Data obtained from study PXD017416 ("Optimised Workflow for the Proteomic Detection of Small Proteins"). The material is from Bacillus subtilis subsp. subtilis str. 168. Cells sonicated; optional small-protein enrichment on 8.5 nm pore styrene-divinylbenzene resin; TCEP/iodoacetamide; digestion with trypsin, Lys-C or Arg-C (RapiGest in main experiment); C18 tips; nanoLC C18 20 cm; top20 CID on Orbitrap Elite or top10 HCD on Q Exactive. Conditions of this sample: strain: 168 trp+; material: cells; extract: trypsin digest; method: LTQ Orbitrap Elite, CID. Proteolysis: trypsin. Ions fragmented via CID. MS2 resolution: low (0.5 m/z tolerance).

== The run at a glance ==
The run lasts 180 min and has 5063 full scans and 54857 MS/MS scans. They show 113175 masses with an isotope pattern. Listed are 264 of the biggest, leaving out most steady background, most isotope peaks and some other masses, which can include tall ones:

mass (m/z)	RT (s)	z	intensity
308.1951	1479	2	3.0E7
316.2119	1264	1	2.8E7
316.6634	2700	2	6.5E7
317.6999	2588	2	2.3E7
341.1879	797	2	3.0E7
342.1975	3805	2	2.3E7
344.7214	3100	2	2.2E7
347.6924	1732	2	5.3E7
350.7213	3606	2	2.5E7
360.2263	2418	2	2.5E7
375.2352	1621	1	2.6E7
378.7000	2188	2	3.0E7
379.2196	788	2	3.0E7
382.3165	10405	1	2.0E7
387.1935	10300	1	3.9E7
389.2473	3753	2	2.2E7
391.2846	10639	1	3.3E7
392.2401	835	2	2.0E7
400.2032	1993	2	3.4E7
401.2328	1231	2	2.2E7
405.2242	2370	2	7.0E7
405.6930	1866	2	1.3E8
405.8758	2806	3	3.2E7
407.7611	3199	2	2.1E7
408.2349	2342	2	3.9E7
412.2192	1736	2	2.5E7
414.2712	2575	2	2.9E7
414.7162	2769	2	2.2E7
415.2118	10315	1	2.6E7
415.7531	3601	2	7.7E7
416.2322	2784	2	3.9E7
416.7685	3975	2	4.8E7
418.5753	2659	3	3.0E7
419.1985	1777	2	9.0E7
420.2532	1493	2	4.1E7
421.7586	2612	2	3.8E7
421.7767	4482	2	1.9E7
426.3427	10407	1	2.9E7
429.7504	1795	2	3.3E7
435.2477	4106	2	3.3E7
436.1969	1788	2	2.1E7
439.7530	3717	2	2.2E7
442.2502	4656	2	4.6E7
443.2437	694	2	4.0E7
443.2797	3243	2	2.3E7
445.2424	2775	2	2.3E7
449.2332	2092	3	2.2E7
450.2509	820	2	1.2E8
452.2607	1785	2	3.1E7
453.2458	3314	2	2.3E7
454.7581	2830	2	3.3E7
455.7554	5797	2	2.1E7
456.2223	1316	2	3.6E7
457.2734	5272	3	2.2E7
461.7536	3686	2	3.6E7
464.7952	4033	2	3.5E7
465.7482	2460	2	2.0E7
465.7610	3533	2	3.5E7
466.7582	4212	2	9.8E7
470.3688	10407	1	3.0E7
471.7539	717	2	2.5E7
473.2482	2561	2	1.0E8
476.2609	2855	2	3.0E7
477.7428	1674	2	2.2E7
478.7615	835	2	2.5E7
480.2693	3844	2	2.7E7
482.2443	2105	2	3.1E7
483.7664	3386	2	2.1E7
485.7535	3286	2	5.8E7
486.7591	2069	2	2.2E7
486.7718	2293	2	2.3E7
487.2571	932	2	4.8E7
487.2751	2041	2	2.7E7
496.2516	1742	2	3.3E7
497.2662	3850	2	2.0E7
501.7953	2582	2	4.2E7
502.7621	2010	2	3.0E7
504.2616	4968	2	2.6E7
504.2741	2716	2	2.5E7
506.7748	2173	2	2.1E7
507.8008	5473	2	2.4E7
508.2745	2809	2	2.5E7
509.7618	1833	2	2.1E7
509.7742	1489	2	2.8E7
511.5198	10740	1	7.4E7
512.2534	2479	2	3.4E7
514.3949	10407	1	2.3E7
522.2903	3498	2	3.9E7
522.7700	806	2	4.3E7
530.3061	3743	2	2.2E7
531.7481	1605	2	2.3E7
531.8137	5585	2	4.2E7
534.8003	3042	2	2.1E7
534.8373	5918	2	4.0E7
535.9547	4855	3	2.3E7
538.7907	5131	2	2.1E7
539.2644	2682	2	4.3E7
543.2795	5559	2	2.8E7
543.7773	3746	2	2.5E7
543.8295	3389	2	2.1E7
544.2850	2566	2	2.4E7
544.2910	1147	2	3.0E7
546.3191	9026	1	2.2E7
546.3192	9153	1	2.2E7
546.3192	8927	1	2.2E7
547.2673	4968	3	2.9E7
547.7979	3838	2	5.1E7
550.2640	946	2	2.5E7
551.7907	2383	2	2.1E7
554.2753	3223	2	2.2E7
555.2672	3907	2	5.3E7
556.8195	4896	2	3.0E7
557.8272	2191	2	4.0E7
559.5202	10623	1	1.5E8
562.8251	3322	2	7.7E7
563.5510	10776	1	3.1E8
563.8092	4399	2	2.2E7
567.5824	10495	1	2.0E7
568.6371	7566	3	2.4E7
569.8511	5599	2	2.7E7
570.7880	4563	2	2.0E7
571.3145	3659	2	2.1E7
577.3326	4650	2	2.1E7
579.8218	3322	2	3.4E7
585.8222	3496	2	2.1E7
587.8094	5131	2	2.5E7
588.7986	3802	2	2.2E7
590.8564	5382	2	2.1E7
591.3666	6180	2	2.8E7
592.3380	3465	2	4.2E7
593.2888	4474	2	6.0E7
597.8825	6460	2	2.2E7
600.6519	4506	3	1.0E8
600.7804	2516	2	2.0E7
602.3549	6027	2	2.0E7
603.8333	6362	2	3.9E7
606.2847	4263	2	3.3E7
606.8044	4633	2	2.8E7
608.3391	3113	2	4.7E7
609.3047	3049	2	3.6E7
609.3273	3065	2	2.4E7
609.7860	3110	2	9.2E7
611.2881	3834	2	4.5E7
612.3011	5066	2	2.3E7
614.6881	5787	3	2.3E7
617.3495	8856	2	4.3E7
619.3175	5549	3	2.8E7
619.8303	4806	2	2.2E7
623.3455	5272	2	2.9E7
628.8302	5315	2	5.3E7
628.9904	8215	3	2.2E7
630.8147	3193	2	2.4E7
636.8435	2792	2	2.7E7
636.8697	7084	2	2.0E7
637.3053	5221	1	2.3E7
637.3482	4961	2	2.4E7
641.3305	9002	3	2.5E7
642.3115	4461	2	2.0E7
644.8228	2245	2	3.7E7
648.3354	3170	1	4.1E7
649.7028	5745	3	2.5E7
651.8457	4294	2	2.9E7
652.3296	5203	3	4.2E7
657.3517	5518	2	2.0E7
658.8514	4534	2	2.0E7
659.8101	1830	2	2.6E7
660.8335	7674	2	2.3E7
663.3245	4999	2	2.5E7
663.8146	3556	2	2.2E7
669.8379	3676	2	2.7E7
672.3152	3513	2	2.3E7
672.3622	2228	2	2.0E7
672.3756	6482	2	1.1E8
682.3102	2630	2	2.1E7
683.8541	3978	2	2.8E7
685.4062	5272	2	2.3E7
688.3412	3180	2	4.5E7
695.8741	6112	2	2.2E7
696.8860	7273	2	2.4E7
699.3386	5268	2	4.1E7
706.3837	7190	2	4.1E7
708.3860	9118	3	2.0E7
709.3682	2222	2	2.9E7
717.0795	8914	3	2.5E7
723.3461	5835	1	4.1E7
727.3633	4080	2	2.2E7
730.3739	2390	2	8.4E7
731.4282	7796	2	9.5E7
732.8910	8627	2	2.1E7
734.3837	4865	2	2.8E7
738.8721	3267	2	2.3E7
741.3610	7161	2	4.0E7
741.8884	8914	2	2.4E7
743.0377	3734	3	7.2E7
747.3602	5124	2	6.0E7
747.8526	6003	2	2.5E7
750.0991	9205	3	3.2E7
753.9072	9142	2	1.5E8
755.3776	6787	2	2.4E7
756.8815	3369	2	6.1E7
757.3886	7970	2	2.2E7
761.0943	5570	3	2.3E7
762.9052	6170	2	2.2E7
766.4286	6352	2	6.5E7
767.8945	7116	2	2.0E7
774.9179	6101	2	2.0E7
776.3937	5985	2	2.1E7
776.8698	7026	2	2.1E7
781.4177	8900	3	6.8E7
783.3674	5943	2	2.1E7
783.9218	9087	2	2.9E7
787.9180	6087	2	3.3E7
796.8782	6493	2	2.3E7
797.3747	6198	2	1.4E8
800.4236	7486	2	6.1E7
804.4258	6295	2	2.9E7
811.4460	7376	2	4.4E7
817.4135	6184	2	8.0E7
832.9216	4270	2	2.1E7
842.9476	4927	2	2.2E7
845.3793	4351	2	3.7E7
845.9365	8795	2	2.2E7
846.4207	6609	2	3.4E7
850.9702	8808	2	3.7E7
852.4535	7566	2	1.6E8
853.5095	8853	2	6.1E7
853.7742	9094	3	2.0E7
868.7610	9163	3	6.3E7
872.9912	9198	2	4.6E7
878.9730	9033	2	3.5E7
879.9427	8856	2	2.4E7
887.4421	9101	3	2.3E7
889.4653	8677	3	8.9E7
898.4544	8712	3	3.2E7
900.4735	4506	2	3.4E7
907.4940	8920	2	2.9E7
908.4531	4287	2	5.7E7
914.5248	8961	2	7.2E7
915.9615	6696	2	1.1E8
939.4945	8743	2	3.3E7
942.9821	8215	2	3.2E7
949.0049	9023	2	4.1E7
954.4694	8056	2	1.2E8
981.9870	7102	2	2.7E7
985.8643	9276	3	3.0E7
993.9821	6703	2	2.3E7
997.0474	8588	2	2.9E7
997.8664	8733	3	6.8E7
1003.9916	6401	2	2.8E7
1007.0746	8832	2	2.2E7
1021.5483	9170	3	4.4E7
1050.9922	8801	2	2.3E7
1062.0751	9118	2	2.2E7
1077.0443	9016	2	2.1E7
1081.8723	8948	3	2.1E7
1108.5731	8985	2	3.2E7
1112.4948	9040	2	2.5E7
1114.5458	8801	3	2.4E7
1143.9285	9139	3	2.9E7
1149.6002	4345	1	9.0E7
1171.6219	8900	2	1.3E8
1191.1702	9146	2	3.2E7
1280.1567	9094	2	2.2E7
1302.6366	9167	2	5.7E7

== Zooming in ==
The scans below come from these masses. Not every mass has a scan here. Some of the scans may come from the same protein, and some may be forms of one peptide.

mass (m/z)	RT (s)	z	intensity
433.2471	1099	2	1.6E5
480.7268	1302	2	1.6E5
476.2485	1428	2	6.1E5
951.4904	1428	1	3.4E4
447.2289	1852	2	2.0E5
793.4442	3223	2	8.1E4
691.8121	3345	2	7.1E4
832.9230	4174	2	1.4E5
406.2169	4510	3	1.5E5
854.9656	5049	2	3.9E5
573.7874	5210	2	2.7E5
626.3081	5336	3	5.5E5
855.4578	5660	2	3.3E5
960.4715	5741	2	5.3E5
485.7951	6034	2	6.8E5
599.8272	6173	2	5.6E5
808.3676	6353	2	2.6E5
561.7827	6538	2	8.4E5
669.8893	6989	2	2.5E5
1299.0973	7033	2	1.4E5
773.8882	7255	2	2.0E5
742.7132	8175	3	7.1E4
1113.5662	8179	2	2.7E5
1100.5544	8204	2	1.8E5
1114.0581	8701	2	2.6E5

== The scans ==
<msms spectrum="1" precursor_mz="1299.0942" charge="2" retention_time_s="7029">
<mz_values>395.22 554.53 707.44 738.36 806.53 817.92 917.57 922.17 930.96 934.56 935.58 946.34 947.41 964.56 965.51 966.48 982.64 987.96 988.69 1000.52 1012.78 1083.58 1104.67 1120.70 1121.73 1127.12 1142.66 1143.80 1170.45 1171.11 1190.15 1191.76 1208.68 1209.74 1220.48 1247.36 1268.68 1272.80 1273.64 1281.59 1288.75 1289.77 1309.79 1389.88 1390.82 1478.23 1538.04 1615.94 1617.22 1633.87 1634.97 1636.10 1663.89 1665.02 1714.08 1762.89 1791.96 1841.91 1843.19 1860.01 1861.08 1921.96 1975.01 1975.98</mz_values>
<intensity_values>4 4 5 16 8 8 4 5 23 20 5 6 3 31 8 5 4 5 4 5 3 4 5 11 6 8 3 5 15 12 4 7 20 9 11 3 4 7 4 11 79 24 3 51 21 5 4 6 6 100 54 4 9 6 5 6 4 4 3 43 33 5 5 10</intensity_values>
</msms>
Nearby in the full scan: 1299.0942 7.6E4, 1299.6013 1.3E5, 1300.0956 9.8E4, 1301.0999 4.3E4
Proposed peptide: SAVSYDDPEPFTPAWQEQMTGIK (prob. 99%)
Protein: Nitrate reductase alpha chain (narG, P42175)
Peak annotations:
ion	m/z
y14	1633.87
y11	1288.75
y14 isotope	1634.97
y12	1389.88
y16	1860.01
y16 isotope	1861.08
b9	964.56
y11 isotope	1289.77
y12 isotope	1390.82
y8	934.56
b11	1208.68
b7	738.36
y20^2+	1170.45
y9	1120.70
y21^2+	1220.48
a12	1281.59
b11 isotope	1209.74
b15	1663.89
y19^2+	1127.12
y7	806.53
b9 isotope	965.51
y10	1191.76
y15	1762.89
y9 isotope	1121.73
y14-H2O	1615.94
b15 isotope	1665.02
y8 isotope	935.58
y17	1975.01
y16-H2O	1841.91
y8-NH3	917.57
b16	1791.96
b12	1309.79

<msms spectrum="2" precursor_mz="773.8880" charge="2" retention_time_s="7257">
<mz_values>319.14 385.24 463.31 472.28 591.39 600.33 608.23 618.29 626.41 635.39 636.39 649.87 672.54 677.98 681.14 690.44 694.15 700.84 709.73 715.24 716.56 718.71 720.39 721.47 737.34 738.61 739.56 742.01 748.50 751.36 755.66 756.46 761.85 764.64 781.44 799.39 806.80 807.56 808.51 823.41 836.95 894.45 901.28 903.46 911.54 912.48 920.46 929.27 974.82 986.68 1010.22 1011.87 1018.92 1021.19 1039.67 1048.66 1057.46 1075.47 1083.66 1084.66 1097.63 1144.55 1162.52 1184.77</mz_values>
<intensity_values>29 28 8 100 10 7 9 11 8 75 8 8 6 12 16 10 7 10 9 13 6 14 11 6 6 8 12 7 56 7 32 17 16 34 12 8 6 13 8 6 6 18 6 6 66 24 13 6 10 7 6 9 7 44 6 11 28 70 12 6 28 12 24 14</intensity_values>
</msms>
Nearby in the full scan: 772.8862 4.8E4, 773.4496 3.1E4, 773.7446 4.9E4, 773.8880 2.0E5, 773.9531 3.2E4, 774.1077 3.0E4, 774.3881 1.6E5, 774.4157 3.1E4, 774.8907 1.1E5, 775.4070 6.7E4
Proposed peptide: GASFSWYIYSPLR (prob. 99%)
Protein: Nitrate reductase alpha chain (narG, P42175)
Peak annotations:
ion	m/z
y4	472.28
y5	635.39
b9	1075.47
y7	911.54
y6	748.50
precursor-H2O^2+	764.64
b9-H2O	1057.46
y8	1097.63
y3	385.24
b10	1162.52
b8	912.48
b8-H2O	894.45
y9	1184.77
b10-H2O	1144.55
b7-H2O	781.44
b6-H2O	618.29
b7	799.39

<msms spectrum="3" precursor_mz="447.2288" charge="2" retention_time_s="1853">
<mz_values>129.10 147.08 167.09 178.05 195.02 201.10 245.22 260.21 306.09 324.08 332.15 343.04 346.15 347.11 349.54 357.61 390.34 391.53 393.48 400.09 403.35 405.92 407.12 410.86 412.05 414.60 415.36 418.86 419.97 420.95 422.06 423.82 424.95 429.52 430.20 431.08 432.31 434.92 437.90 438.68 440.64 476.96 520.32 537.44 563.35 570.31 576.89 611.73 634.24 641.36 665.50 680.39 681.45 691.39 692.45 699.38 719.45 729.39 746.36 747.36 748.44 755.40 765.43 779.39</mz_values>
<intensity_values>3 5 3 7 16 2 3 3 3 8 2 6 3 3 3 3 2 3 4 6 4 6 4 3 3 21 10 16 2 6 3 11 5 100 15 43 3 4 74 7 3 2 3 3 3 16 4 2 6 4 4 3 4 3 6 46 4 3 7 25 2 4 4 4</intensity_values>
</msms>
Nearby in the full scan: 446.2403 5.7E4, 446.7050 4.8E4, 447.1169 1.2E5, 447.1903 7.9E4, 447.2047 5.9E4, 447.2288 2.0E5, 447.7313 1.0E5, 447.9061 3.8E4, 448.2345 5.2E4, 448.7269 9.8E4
Proposed peptide: GHEYFLK (prob. 95%)
Protein: Nitrate reductase alpha chain (narG, P42175)
Peak annotations:
ion	m/z
precursor-H2O^2+	437.90
y5	699.38
b6	747.36
b2	195.02
y6^2+	418.86
y4	570.31
b3	324.08
b5	634.24
y1	147.08
b3-H2O	306.09
b6-H2O	729.39
y1-H2O	129.10
y2	260.21
a2	167.09
b6 isotope	748.44

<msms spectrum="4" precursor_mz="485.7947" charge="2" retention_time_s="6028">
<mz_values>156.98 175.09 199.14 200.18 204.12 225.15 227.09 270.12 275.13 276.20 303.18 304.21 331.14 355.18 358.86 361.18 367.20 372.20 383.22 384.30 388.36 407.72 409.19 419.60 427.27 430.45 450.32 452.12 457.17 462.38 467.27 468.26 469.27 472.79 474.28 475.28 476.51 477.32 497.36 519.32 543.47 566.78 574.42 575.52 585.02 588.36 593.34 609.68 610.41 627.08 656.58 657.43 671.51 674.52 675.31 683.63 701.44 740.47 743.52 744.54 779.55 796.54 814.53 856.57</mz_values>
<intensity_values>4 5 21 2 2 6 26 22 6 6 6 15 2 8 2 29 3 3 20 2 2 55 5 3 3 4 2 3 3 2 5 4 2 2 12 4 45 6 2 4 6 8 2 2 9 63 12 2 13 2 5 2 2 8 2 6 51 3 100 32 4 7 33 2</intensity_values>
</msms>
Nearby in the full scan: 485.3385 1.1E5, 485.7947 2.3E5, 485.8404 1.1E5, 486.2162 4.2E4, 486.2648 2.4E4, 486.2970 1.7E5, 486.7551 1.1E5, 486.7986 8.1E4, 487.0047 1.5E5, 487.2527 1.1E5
Proposed peptide: GVLINLWR (prob. 99%)
Protein: Nitrate reductase alpha chain (narG, P42175)
Peak annotations:
ion	m/z
y4	588.36
y6^2+	407.72
y5	701.44
precursor-H2O^2+	476.51
y6	814.53
y2	361.18
b3	270.12
b4	383.22
b6	610.41
b6-NH3	593.34
y3	474.28
y1	175.09
y3 isotope	475.28
b7-NH3	779.55
b5	497.36
b4 isotope	384.30

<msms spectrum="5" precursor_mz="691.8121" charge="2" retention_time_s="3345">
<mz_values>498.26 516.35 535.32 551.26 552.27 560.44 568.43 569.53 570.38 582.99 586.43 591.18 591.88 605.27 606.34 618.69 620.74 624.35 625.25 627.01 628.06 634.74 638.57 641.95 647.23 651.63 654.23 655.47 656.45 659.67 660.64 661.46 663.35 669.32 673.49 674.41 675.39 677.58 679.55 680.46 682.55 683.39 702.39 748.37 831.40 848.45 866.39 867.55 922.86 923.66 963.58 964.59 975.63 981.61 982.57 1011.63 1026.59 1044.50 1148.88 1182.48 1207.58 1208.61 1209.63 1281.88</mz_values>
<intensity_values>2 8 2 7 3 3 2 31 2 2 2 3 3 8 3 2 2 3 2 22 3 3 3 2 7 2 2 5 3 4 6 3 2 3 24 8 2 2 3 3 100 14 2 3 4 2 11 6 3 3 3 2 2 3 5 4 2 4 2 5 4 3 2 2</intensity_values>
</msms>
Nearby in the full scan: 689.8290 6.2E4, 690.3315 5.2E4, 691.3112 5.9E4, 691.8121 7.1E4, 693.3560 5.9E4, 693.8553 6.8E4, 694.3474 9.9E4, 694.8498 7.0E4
Proposed peptide: EDRDWENVYR isolated at M+1 (prob. 99%)
Protein: Nitrate reductase alpha chain (narG, P42175)
Peak annotations:
ion	m/z
precursor-H2O^2+	682.55
y8^2+	569.53
y9^2+	627.01
y6	866.39
b4	516.35
y4	551.26
y6 isotope	867.55
b6	831.40
b9	1207.58
b8	1044.50
y4 isotope	552.27
y7-H2O	963.58
b9 isotope	1208.61
y7	981.61
b5	702.39
y6-H2O	848.45
y5-NH3	663.35
b8-H2O	1026.59
b4-H2O	498.26

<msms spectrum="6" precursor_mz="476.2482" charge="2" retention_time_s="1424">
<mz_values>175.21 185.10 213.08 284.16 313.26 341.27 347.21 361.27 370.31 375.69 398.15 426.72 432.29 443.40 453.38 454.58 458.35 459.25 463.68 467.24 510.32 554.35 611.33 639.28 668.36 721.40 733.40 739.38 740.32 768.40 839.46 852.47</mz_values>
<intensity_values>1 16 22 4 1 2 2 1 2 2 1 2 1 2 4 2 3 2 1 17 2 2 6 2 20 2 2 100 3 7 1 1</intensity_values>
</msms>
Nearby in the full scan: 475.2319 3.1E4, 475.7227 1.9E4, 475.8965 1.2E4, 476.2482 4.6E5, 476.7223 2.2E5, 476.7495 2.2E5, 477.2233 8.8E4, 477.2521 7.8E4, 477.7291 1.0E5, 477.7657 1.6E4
Proposed peptide: VIAGGTYDR (prob. 99%)
Protein: Succinate-semialdehyde dehydrogenase [NADP(+)] (gabD, P94428)
Peak annotations:
ion	m/z
y7	739.38
b2	213.08
y6	668.36
precursor-H2O^2+	467.24
a2	185.10
y5	611.33
y3	453.38
b3	284.16
y7 isotope	740.32
y7-H2O	721.40
b4	341.27
y1	175.21

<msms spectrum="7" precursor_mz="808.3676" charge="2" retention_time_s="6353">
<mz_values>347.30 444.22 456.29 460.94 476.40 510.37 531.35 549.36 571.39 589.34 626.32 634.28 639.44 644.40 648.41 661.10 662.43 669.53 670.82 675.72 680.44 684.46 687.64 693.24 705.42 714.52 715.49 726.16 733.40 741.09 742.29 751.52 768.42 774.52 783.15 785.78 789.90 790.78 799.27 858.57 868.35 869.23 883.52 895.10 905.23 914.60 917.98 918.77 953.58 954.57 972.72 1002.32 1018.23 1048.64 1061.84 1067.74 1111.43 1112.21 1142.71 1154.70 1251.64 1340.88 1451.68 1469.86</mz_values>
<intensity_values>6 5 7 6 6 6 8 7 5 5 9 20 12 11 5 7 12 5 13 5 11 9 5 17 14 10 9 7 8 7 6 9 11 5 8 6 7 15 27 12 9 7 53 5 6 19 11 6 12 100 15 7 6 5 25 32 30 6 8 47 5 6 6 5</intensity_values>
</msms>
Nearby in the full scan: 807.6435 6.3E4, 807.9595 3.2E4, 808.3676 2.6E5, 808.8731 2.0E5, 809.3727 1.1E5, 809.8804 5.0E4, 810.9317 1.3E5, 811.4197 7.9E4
Proposed peptide: GMSWSIADEYESLK (prob. 99%)
Protein: Nitrate reductase alpha chain (narG, P42175)
Peak annotations:
ion	m/z
y8	954.57
y7	883.52
y10	1154.70
y9	1067.74
a7 or y12-H2O^2+	705.42
y11^2+	670.82
y5	639.44
b6	662.43
y6	768.42
b6-H2O	644.40
y12^2+	714.52
y6-NH3	751.52
b5-H2O	531.35
b7	733.40
b5	549.36
y3	347.30
b13-H2O	1451.68
y11	1340.88
y4	476.40
b13	1469.86
b11-H2O	1251.64
b4-H2O	444.22

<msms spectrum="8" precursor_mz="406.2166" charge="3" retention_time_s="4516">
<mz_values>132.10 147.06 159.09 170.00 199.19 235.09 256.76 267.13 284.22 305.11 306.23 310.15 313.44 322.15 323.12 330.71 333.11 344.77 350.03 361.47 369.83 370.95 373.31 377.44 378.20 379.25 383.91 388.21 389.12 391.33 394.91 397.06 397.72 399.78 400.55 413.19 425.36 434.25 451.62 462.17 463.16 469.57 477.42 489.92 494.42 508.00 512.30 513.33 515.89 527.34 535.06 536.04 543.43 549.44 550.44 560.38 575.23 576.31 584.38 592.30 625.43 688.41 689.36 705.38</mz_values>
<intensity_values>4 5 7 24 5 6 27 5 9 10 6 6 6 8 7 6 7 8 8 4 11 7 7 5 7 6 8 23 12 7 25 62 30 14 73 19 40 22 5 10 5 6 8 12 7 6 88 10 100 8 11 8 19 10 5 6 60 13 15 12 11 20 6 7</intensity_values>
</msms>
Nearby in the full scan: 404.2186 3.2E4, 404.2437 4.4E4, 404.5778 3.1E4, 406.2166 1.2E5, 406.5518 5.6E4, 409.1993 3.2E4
Proposed peptide: WYELIVEHK (prob. 99%)
Protein: Succinate-semialdehyde dehydrogenase [NADP(+)] (gabD, P94428)
Peak annotations:
ion	m/z
y8^2+	515.89
y4	512.30
precursor-H2O^3+	400.55
y7-H2O^2+	425.36
y4^2+	256.76
y7^2+	434.25
y3	413.19
b4	592.30
y6^2+	369.83
y5	625.43
y4 isotope	513.33
y2	284.22
b2	350.03
a2	322.15
b5	705.38
y5^2+	313.44
y2-NH3	267.13
y1	147.06

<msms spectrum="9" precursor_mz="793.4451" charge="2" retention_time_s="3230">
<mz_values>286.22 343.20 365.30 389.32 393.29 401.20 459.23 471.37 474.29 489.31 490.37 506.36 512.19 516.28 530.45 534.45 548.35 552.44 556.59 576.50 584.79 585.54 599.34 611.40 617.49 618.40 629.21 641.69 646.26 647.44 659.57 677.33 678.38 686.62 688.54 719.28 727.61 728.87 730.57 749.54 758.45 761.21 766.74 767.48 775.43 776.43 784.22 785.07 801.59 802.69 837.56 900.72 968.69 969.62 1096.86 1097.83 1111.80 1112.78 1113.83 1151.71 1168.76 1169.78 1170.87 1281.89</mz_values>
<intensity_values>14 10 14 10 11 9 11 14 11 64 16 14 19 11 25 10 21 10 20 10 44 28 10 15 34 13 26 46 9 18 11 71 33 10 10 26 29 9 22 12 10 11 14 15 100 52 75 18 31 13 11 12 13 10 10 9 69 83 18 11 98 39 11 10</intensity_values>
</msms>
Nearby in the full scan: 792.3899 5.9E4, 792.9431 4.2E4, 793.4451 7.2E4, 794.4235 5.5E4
Proposed peptide: MTALGPNVALKPSGTK isolated at M+1 (prob. 99%)
Protein: Nitrate reductase alpha chain (narG, P42175)
Peak annotations:
ion	m/z
y12	1168.76
precursor-H2O^2+	784.22
y14^2+	677.33
y11	1111.80
y5	489.31
y13^2+	641.69
y12^2+	584.79
y12 isotope	1169.78
y6	617.49
y8	801.59
y15^2+	727.61
y7	730.57
y11^2+	556.59
y5 isotope	490.37
b8-NH3	767.48
b3-H2O	286.22
y5-H2O	471.37
y6 isotope	618.40
y8 isotope	802.69
b10	968.69
y9	900.72
b5	474.29
b9-H2O	837.56
y12-NH3	1151.71
a4	389.32
b11	1096.86
b10 isotope	969.62
y13	1281.89

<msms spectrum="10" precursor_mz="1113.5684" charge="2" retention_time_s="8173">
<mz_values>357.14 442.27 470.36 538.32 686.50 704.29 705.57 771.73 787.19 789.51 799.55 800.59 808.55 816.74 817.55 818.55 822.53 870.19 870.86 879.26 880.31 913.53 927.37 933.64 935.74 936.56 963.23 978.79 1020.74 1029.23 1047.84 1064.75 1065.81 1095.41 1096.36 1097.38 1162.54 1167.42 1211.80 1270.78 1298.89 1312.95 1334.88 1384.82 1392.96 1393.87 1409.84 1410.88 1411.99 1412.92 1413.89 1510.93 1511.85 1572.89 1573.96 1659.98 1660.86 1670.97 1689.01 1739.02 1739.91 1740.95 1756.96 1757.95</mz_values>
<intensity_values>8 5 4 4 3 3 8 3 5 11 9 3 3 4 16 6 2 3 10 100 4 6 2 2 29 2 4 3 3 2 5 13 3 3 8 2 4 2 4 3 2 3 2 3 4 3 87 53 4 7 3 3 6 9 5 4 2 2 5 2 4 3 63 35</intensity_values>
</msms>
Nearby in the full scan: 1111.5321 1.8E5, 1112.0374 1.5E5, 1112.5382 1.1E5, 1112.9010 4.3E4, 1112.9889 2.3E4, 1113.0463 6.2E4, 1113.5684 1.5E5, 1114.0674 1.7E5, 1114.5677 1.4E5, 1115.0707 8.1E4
Proposed peptide: LGWLPSYPTFNQNGIDLYK (prob. 99%)
Protein: Nitrate reductase alpha chain (narG, P42175)
Peak annotations:
ion	m/z
y15^2+	879.26
y12	1409.84
y15	1756.96
y12 isotope	1410.88
y15 isotope	1757.95
y16^2+	935.74
b7	817.55
y9	1064.75
a7	789.51
b7-H2O	799.55
y13	1572.89
y12^2+	705.57
b7 isotope	818.55
y13^2+	787.19
b15	1689.01
y13 isotope	1573.96
y15-NH3	1739.91
b4	470.36
y14	1659.98
y4	538.32
y10	1211.80
y15-NH3 isotope	1740.95
b7-H2O isotope	800.59
y9 isotope	1065.81
y14 isotope	1660.86
y8-NH3	933.64
y15-H2O	1739.02
y7	822.53
b15-H2O	1670.97

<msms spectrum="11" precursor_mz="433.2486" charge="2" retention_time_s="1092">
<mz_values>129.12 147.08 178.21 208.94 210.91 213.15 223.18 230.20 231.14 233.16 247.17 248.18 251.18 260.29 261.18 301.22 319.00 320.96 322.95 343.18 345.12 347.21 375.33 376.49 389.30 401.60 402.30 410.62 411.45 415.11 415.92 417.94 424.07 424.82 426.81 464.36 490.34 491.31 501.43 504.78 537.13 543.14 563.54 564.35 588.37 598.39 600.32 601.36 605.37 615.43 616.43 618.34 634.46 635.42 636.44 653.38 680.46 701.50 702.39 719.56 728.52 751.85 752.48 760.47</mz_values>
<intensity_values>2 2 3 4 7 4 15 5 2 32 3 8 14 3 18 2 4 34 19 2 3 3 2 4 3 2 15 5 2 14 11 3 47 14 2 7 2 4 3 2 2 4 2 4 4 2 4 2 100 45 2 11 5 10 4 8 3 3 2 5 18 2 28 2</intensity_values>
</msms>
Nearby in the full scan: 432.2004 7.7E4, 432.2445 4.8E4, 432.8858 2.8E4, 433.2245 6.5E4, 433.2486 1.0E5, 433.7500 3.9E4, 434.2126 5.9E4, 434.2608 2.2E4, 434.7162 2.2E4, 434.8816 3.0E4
Proposed peptide: HINVPGTK (prob. 99%)
Protein: Nitrate reductase alpha chain (narG, P42175)
Peak annotations:
ion	m/z
precursor-H2O^2+	424.07
y6	615.43
y7	728.52
y4	402.30
a2	223.18
b2	251.18
b6	618.34
y2	248.18
b4	464.36
y2-H2O	230.20
b7	719.56
b6-H2O	600.32
y5	501.43
b7-H2O	701.50
b3-H2O	347.21
y6 isotope	616.43
y6-NH3	598.39

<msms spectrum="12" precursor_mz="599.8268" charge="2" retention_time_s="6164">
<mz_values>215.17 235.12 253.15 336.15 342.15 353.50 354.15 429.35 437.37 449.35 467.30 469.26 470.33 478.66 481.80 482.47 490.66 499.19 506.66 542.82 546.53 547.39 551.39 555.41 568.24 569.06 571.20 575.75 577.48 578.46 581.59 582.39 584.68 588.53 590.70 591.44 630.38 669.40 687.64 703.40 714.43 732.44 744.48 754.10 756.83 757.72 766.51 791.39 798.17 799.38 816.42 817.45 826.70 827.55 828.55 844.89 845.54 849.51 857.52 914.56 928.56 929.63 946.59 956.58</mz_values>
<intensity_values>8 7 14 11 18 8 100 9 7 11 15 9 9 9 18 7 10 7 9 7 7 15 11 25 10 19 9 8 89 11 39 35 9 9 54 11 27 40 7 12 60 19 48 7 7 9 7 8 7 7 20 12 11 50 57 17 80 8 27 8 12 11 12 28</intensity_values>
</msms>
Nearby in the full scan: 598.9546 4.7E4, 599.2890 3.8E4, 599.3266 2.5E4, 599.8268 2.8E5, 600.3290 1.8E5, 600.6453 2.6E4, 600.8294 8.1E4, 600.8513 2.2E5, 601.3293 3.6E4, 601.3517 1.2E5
Proposed peptide: EIVLNYLTPH (prob. 99%)
Protein: Nitrate reductase alpha chain (narG, P42175)
Peak annotations:
ion	m/z
y3	354.15
b7	845.54
b6-H2O	714.43
precursor-H2O^2+	590.70
b7-H2O	827.55
y6	744.48
y8	956.58
y7	857.52
y5	630.38
b6	732.44
b3	342.15
y4	467.30
y2	253.15
b8	946.59
b8-H2O	928.56
b5-H2O	551.39
y4-H2O	449.35
y7^2+	429.35
a2	215.17
b4-H2O	437.37
y2-H2O	235.12

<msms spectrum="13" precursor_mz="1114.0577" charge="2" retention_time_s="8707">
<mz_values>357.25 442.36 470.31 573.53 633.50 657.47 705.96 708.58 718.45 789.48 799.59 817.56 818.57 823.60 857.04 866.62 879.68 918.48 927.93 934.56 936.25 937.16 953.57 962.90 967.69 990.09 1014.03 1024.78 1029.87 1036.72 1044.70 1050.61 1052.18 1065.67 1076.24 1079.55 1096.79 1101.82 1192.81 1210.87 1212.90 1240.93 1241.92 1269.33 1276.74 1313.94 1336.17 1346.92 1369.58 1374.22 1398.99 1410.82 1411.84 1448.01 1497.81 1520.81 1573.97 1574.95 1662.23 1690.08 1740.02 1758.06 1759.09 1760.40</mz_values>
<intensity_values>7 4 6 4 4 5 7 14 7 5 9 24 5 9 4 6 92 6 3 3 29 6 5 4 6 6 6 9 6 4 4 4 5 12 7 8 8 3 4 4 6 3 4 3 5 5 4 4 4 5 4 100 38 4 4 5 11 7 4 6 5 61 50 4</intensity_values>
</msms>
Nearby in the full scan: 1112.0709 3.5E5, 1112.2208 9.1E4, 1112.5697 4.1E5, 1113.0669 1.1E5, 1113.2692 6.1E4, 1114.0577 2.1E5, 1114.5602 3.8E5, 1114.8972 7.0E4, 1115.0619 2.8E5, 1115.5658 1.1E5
Compared with scan 10, this peptide measures about 0.98 Da heavier. Recurring here: that scan's b4, b7 and y15^2+.
Proposed peptide: LGWLPSYPTFNQN(deam)GIDLYK (prob. 98%)
Protein: Nitrate reductase alpha chain (narG, P42175)
Peak annotations:
ion	m/z
y12	1410.82
y15^2+	879.68
y15	1758.06
y15 isotope	1759.09
y12 isotope	1411.84
y16^2+	936.25
b7	817.56
y6	708.58
y9	1065.67
y13	1573.97
b7-H2O	799.59
y7	823.60
b3	357.25
y13 isotope	1574.95
b15	1690.08
y10	1212.90
b4	470.31
b7 isotope	818.57
y15-H2O	1740.02
b11	1276.74
y11	1313.94
y11^2+	657.47
y5-H2O	633.50
a4	442.36
y8-NH3	934.56

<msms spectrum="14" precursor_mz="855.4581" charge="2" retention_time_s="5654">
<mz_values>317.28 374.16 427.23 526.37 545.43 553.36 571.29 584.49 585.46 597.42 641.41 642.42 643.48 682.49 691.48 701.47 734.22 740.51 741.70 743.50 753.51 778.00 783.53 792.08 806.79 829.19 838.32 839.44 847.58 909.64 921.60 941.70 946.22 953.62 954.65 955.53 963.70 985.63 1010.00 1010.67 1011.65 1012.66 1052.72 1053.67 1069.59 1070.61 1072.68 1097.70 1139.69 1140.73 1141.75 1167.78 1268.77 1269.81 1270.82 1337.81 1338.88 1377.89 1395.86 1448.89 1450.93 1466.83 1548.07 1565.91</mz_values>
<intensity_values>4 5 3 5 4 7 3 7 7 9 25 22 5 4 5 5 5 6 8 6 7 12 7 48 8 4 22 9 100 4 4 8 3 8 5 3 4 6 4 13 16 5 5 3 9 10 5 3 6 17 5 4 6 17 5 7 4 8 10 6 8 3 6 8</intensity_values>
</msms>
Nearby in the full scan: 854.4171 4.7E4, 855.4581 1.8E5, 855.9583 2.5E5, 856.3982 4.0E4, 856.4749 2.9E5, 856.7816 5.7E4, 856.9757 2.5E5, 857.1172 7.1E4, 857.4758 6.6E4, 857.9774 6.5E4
Proposed peptide: VGN(deam)GLEEGVNVGPIINK (prob. 98%)
Protein: Succinate-semialdehyde dehydrogenase [NADP(+)] (gabD, P94428)
Peak annotations:
ion	m/z
y6	641.41
b9-H2O	838.32
y10	1010.67
b11	1069.59
y9	953.62
y5	584.49
b6-H2O	553.36
y12	1268.77
y7	740.51
y11	1139.69
y13^2+	691.48
y9 isotope	954.65
y3	374.16
b6	571.29

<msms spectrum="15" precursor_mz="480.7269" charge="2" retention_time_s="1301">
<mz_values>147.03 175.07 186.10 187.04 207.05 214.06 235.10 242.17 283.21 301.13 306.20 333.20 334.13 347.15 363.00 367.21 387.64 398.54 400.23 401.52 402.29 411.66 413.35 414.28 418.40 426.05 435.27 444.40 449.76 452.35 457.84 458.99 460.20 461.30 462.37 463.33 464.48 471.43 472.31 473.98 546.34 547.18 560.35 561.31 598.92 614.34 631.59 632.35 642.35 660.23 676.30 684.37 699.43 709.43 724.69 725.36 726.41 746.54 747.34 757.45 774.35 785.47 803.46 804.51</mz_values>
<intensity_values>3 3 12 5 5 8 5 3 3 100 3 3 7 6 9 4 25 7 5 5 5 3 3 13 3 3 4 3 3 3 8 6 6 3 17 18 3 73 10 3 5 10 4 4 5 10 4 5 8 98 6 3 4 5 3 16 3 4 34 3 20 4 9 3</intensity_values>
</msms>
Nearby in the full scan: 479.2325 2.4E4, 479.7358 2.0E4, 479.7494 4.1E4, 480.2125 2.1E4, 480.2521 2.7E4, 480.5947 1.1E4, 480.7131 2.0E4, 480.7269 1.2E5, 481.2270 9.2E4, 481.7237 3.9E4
Proposed peptide: GEC(cam)EAIPGK (prob. 99%)
Protein: Nitrate reductase alpha chain (narG, P42175)
Peak annotations:
ion	m/z
y3	301.13
b6	660.23
precursor-H2O^2+	471.43
y7^2+	387.64
y7	774.35
y4	414.28
y2-H2O	186.10
y6	614.34
b5	547.18
b6-H2O	642.35
b3	347.15
y3-H2O	283.21
y1	147.03

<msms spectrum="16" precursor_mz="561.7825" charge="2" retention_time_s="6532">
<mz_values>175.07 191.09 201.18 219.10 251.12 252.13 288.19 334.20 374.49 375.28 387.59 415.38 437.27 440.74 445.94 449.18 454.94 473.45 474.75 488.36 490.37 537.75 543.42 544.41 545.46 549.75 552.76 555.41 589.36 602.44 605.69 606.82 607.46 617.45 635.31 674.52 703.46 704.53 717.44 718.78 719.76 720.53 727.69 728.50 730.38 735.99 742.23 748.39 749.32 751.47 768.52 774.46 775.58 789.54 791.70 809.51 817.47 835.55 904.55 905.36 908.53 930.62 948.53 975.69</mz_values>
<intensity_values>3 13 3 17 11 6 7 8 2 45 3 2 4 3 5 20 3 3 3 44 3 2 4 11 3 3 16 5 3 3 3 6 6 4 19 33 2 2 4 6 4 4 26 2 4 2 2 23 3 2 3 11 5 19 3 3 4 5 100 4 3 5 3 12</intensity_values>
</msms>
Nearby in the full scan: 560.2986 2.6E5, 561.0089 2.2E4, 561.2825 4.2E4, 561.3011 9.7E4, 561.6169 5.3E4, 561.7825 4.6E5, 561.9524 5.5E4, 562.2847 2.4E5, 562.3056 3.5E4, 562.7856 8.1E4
Proposed peptide: FADDWLSIR (prob. 99%)
Protein: Nitrate reductase alpha chain (narG, P42175)
Peak annotations:
ion	m/z
y7	904.55
y3	375.28
y4	488.36
y5	674.52
b6	748.39
b4	449.18
y6	789.54
b5	635.31
b2	219.10
precursor-H2O^2+	552.76
a2	191.09
y8	975.69
b3	334.20
y2	288.19
b7	835.55
b7-H2O	817.47
b6-H2O	730.38
y7 isotope	905.36
b8	948.53
b2-H2O	201.18
b6 isotope	749.32

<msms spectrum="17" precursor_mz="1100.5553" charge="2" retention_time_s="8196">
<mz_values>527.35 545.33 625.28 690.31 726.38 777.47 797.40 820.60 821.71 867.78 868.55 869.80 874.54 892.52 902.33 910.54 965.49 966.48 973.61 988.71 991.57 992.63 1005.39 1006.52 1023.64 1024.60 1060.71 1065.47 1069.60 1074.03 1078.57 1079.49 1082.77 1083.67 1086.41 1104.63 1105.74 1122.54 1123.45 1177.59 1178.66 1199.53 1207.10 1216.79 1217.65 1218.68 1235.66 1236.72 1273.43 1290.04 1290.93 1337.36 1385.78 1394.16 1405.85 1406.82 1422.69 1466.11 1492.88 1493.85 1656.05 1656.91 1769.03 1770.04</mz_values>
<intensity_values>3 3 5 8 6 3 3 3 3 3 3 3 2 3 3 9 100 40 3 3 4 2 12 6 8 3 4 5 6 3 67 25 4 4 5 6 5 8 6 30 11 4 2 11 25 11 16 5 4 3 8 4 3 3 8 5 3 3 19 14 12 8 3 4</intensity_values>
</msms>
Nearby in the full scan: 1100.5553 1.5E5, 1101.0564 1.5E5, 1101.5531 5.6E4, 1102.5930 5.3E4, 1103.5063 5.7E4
Proposed peptide: MAGTALYSDIVLPAATWYEK (prob. 99%)
Protein: Nitrate reductase alpha chain (narG, P42175)
Peak annotations:
ion	m/z
y8	965.49
y9	1078.57
y8 isotope	966.48
y10	1177.59
y9 isotope	1079.49
b12-H2O	1217.65
y13	1492.88
b12	1235.66
y13 isotope	1493.85
y14	1656.05
b10-H2O	1005.39
y10 isotope	1178.66
b12-H2O isotope	1218.68
b9	910.54
y14 isotope	1656.91
y12	1405.85
y11	1290.93
b11	1122.54
b10	1023.64
b7-H2O	690.31
b11-H2O	1104.63
y5	726.38
b11 isotope	1123.45
b10-H2O isotope	1006.52
y4	625.28
b12 isotope	1236.72
b11-H2O isotope	1105.74
y12 isotope	1406.82
y15 isotope	1770.04
y9-H2O	1060.71
b14-H2O	1385.78
y6	797.40
b10 isotope	1024.60
b6-H2O	527.35
b8-H2O	777.47
y15	1769.03
b9-H2O	892.52
b6	545.33

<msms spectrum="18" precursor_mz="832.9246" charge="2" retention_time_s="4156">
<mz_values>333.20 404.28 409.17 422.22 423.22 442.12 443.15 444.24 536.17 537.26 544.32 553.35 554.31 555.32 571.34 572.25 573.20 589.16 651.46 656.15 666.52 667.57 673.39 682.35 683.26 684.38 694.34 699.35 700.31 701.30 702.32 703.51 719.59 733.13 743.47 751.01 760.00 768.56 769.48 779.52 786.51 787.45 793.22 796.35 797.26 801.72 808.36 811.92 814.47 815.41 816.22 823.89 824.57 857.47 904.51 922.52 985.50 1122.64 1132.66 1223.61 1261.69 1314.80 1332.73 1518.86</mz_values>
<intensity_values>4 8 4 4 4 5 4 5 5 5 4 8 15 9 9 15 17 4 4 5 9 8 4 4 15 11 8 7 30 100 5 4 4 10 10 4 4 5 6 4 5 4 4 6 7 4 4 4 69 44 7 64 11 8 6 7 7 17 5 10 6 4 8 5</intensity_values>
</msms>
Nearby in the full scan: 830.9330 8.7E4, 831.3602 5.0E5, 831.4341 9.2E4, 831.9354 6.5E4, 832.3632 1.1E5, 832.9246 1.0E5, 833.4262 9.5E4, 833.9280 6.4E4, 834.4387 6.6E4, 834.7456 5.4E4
Proposed peptide: EALQTHQNPLEAWK (prob. 99%)
Protein: Nitrate reductase alpha chain (narG, P42175)
Peak annotations:
ion	m/z
precursor-H2O^2+	823.89
y9	1122.64
y10	1223.61
y6	743.47
y12^2+	733.13
y7	857.47
b12	1332.73
y3	404.28
y8	985.50
b8	922.52
b8-H2O	904.51
b11	1261.69
y13^2+	768.56
b10	1132.66
b12-H2O	1314.80
b7	808.36
y2	333.20

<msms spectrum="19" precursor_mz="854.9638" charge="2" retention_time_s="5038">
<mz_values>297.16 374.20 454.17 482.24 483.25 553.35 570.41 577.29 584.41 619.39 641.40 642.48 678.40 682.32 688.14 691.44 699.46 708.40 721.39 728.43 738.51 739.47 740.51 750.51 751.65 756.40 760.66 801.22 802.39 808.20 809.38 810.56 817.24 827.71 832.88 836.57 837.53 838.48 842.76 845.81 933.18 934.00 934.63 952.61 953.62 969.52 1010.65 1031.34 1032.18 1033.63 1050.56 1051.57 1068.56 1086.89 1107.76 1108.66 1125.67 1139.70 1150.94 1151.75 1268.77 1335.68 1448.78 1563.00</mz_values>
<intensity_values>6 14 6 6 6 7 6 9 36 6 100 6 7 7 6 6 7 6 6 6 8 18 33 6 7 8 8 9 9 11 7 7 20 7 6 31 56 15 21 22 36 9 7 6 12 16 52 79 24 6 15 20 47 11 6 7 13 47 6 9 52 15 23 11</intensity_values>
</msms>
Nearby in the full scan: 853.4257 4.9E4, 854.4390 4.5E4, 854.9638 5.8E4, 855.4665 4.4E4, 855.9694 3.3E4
Against scan 14, this peptide measures about 0.99 Da lighter. The peaks in common include that scan's y5, y6, y7, y9, y10, y11, y12 and y13^2+.
Proposed peptide: VGNGLEEGVNVGPIINK (prob. 99%)
Protein: Succinate-semialdehyde dehydrogenase [NADP(+)] (gabD, P94428)
Peak annotations:
ion	m/z
y6	641.40
b9-H2O or y8-NH3	837.53
y10	1010.65
y12	1268.77
y11	1139.70
b11	1068.56
y5	584.41
y7	740.51
b15	1448.78
precursor-H2O^2+	845.81
b11-NH3	1051.57
b8-NH3	739.47
b10	969.52
b14	1335.68
b11-H2O	1050.56
y3	374.20
b12	1125.67
y9	953.62
b16	1563.00
b8	756.40
b8-H2O	738.51
b6-NH3	553.35
b12-NH3	1108.66
b7	699.46
b7-NH3	682.32
b10-NH3	952.61
a8	728.43
y6 isotope	642.48
y13^2+	691.44

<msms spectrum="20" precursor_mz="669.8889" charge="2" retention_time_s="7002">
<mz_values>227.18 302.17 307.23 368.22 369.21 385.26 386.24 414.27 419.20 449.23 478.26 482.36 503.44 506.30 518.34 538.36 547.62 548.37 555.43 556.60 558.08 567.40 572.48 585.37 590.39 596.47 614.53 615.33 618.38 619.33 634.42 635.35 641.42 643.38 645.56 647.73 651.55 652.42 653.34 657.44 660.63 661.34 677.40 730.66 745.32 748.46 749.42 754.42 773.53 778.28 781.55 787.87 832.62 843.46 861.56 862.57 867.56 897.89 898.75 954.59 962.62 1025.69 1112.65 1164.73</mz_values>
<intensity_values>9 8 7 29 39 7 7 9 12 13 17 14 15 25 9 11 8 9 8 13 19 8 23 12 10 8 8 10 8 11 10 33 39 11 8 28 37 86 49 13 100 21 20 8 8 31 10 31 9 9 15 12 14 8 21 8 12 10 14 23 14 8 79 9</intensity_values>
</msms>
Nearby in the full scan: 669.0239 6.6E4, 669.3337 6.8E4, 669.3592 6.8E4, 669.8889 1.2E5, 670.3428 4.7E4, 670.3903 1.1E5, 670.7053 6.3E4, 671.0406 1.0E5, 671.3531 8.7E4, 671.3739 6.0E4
Proposed peptide: LISASLLYTVMK (prob. 99%)
Protein: Nitrate reductase alpha chain (narG, P42175)
Peak annotations:
ion	m/z
precursor-H2O^2+	660.63
y10	1112.65
y5	641.42
y6	754.42
y8	954.59
b8	861.56
y4	478.26
b9	962.62
b6	585.37
y7	867.56
b2	227.18
a11	1164.73
y9	1025.69
b6-H2O	567.40
b8 isotope	862.57
b8-H2O	843.46
b4	385.26

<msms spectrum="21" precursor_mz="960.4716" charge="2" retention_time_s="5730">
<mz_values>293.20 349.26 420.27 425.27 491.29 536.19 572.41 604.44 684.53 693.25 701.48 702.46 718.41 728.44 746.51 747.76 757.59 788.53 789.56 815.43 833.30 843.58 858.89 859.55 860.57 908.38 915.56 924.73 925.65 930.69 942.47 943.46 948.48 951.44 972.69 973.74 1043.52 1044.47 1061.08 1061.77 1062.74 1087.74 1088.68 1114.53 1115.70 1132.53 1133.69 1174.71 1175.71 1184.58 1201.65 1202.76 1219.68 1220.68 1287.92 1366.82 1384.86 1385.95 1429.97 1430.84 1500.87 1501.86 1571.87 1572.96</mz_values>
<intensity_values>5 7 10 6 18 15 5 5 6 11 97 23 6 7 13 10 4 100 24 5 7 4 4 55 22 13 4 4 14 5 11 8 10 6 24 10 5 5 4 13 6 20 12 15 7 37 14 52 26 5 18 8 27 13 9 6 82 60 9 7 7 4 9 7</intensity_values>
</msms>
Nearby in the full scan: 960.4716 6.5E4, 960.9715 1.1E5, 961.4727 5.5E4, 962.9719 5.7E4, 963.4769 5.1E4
Proposed peptide: YEDQPISDLASPIAASSR (prob. 99%)
Protein: Nitrate reductase alpha chain (narG, P42175)
Peak annotations:
ion	m/z
y8	788.53
y7	701.48
y14	1384.86
y14 isotope	1385.95
y9	859.55
y12	1174.71
b10	1132.53
b11	1219.68
y12 isotope	1175.71
y8 isotope	789.56
y10	972.69
y7 isotope	702.46
y9 isotope	860.57
y11	1087.74
y5	491.29
b11-H2O	1201.65
b4	536.19
b10-H2O	1114.53
b10 isotope	1133.69
b11 isotope	1220.68
b6	746.51
y11 isotope	1088.68
y14^2+	693.25
b8	948.48
y4	420.27
y10 isotope	973.74
b15	1571.87
y13	1287.92
b11-H2O isotope	1202.76
y3	349.26
b14	1500.87
b6-H2O	728.44
b15 isotope	1572.96
a6	718.41
y14-H2O	1366.82
b9-NH3	1044.47
b2	293.20
b7-H2O	815.43
b9-H2O	1043.52
y6	604.44
b14 isotope	1501.86

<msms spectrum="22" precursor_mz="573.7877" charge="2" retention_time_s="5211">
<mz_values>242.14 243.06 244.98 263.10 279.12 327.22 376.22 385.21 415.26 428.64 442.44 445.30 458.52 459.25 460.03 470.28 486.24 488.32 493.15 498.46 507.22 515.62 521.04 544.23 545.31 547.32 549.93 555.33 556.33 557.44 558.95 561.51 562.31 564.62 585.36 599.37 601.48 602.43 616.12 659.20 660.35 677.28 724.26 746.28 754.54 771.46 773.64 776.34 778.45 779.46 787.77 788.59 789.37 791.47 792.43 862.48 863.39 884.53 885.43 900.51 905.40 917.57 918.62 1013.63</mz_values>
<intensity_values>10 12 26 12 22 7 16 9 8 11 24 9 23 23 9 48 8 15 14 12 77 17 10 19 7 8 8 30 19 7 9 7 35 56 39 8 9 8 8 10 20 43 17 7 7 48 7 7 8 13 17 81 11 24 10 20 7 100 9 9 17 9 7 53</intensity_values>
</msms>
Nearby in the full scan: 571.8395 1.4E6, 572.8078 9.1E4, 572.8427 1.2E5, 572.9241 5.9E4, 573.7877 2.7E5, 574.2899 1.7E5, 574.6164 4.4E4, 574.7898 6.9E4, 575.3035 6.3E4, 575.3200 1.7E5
Proposed peptide: LKEVDWLED (prob. 99%)
Protein: Nitrate reductase alpha chain (narG, P42175)
Peak annotations:
ion	m/z
b7	884.53
b8^2+	507.22
precursor-H2O^2+	564.62
b8	1013.63
b4	470.28
b6	771.46
y5	677.28
b5	585.36
y4	562.31
y4-H2O	544.23
y7	905.40
y3	376.22
y2	263.10
b2	242.14
b7 isotope	885.43
y6	776.34
y4-H2O isotope	545.31
b6-NH3	754.54

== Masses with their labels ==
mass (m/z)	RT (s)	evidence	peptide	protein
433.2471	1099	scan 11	HINVPGTK	narG
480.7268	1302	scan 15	GEC(cam)EAIPGK	narG
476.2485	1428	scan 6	VIAGGTYDR	gabD
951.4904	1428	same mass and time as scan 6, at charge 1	VIAGGTYDR	gabD
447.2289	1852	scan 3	GHEYFLK	narG
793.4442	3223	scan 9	MTALGPNVALKPSGTK isolated at M+1	narG
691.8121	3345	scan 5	EDRDWENVYR isolated at M+1	narG
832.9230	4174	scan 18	EALQTHQNPLEAWK	narG
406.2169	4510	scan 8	WYELIVEHK	gabD
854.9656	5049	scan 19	VGNGLEEGVNVGPIINK	gabD
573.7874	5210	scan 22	LKEVDWLED	narG
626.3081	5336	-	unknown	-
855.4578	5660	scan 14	VGN(deam)GLEEGVNVGPIINK	gabD
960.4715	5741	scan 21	YEDQPISDLASPIAASSR	narG
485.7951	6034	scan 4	GVLINLWR	narG
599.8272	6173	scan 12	EIVLNYLTPH	narG
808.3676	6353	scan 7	GMSWSIADEYESLK	narG
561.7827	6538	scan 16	FADDWLSIR	narG
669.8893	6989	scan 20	LISASLLYTVMK	narG
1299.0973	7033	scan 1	SAVSYDDPEPFTPAWQEQMTGIK	narG
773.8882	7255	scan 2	GASFSWYIYSPLR	narG
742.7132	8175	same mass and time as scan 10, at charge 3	LGWLPSYPTFNQNGIDLYK	narG
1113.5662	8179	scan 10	LGWLPSYPTFNQNGIDLYK	narG
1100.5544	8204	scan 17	MAGTALYSDIVLPAATWYEK	narG
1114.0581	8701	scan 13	LGWLPSYPTFNQN(deam)GIDLYK	narG

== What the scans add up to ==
- Scans 1, 2, 3, 4, 5, 7, 9, 10, 11, 12, 13, 15, 16, 17, 18, 20, 21 and 22: 17 peptides of Nitrate reductase alpha chain (narG, P42175). These scans cover residues 32-41, 100-112, 120-141, 173-184, 295-303, 484-506, 612-629, 643-661, 718-724, 767-786, 866-874, 893-922, 1076-1085, 1161-1168 and 1220-1228 of its 1228 residues.
- Scans 6, 8, 14 and 19: 3 peptides of Succinate-semialdehyde dehydrogenase [NADP(+)] (gabD, P94428). These scans cover residues 56-64, 295-311 and 331-339 of its 462 residues.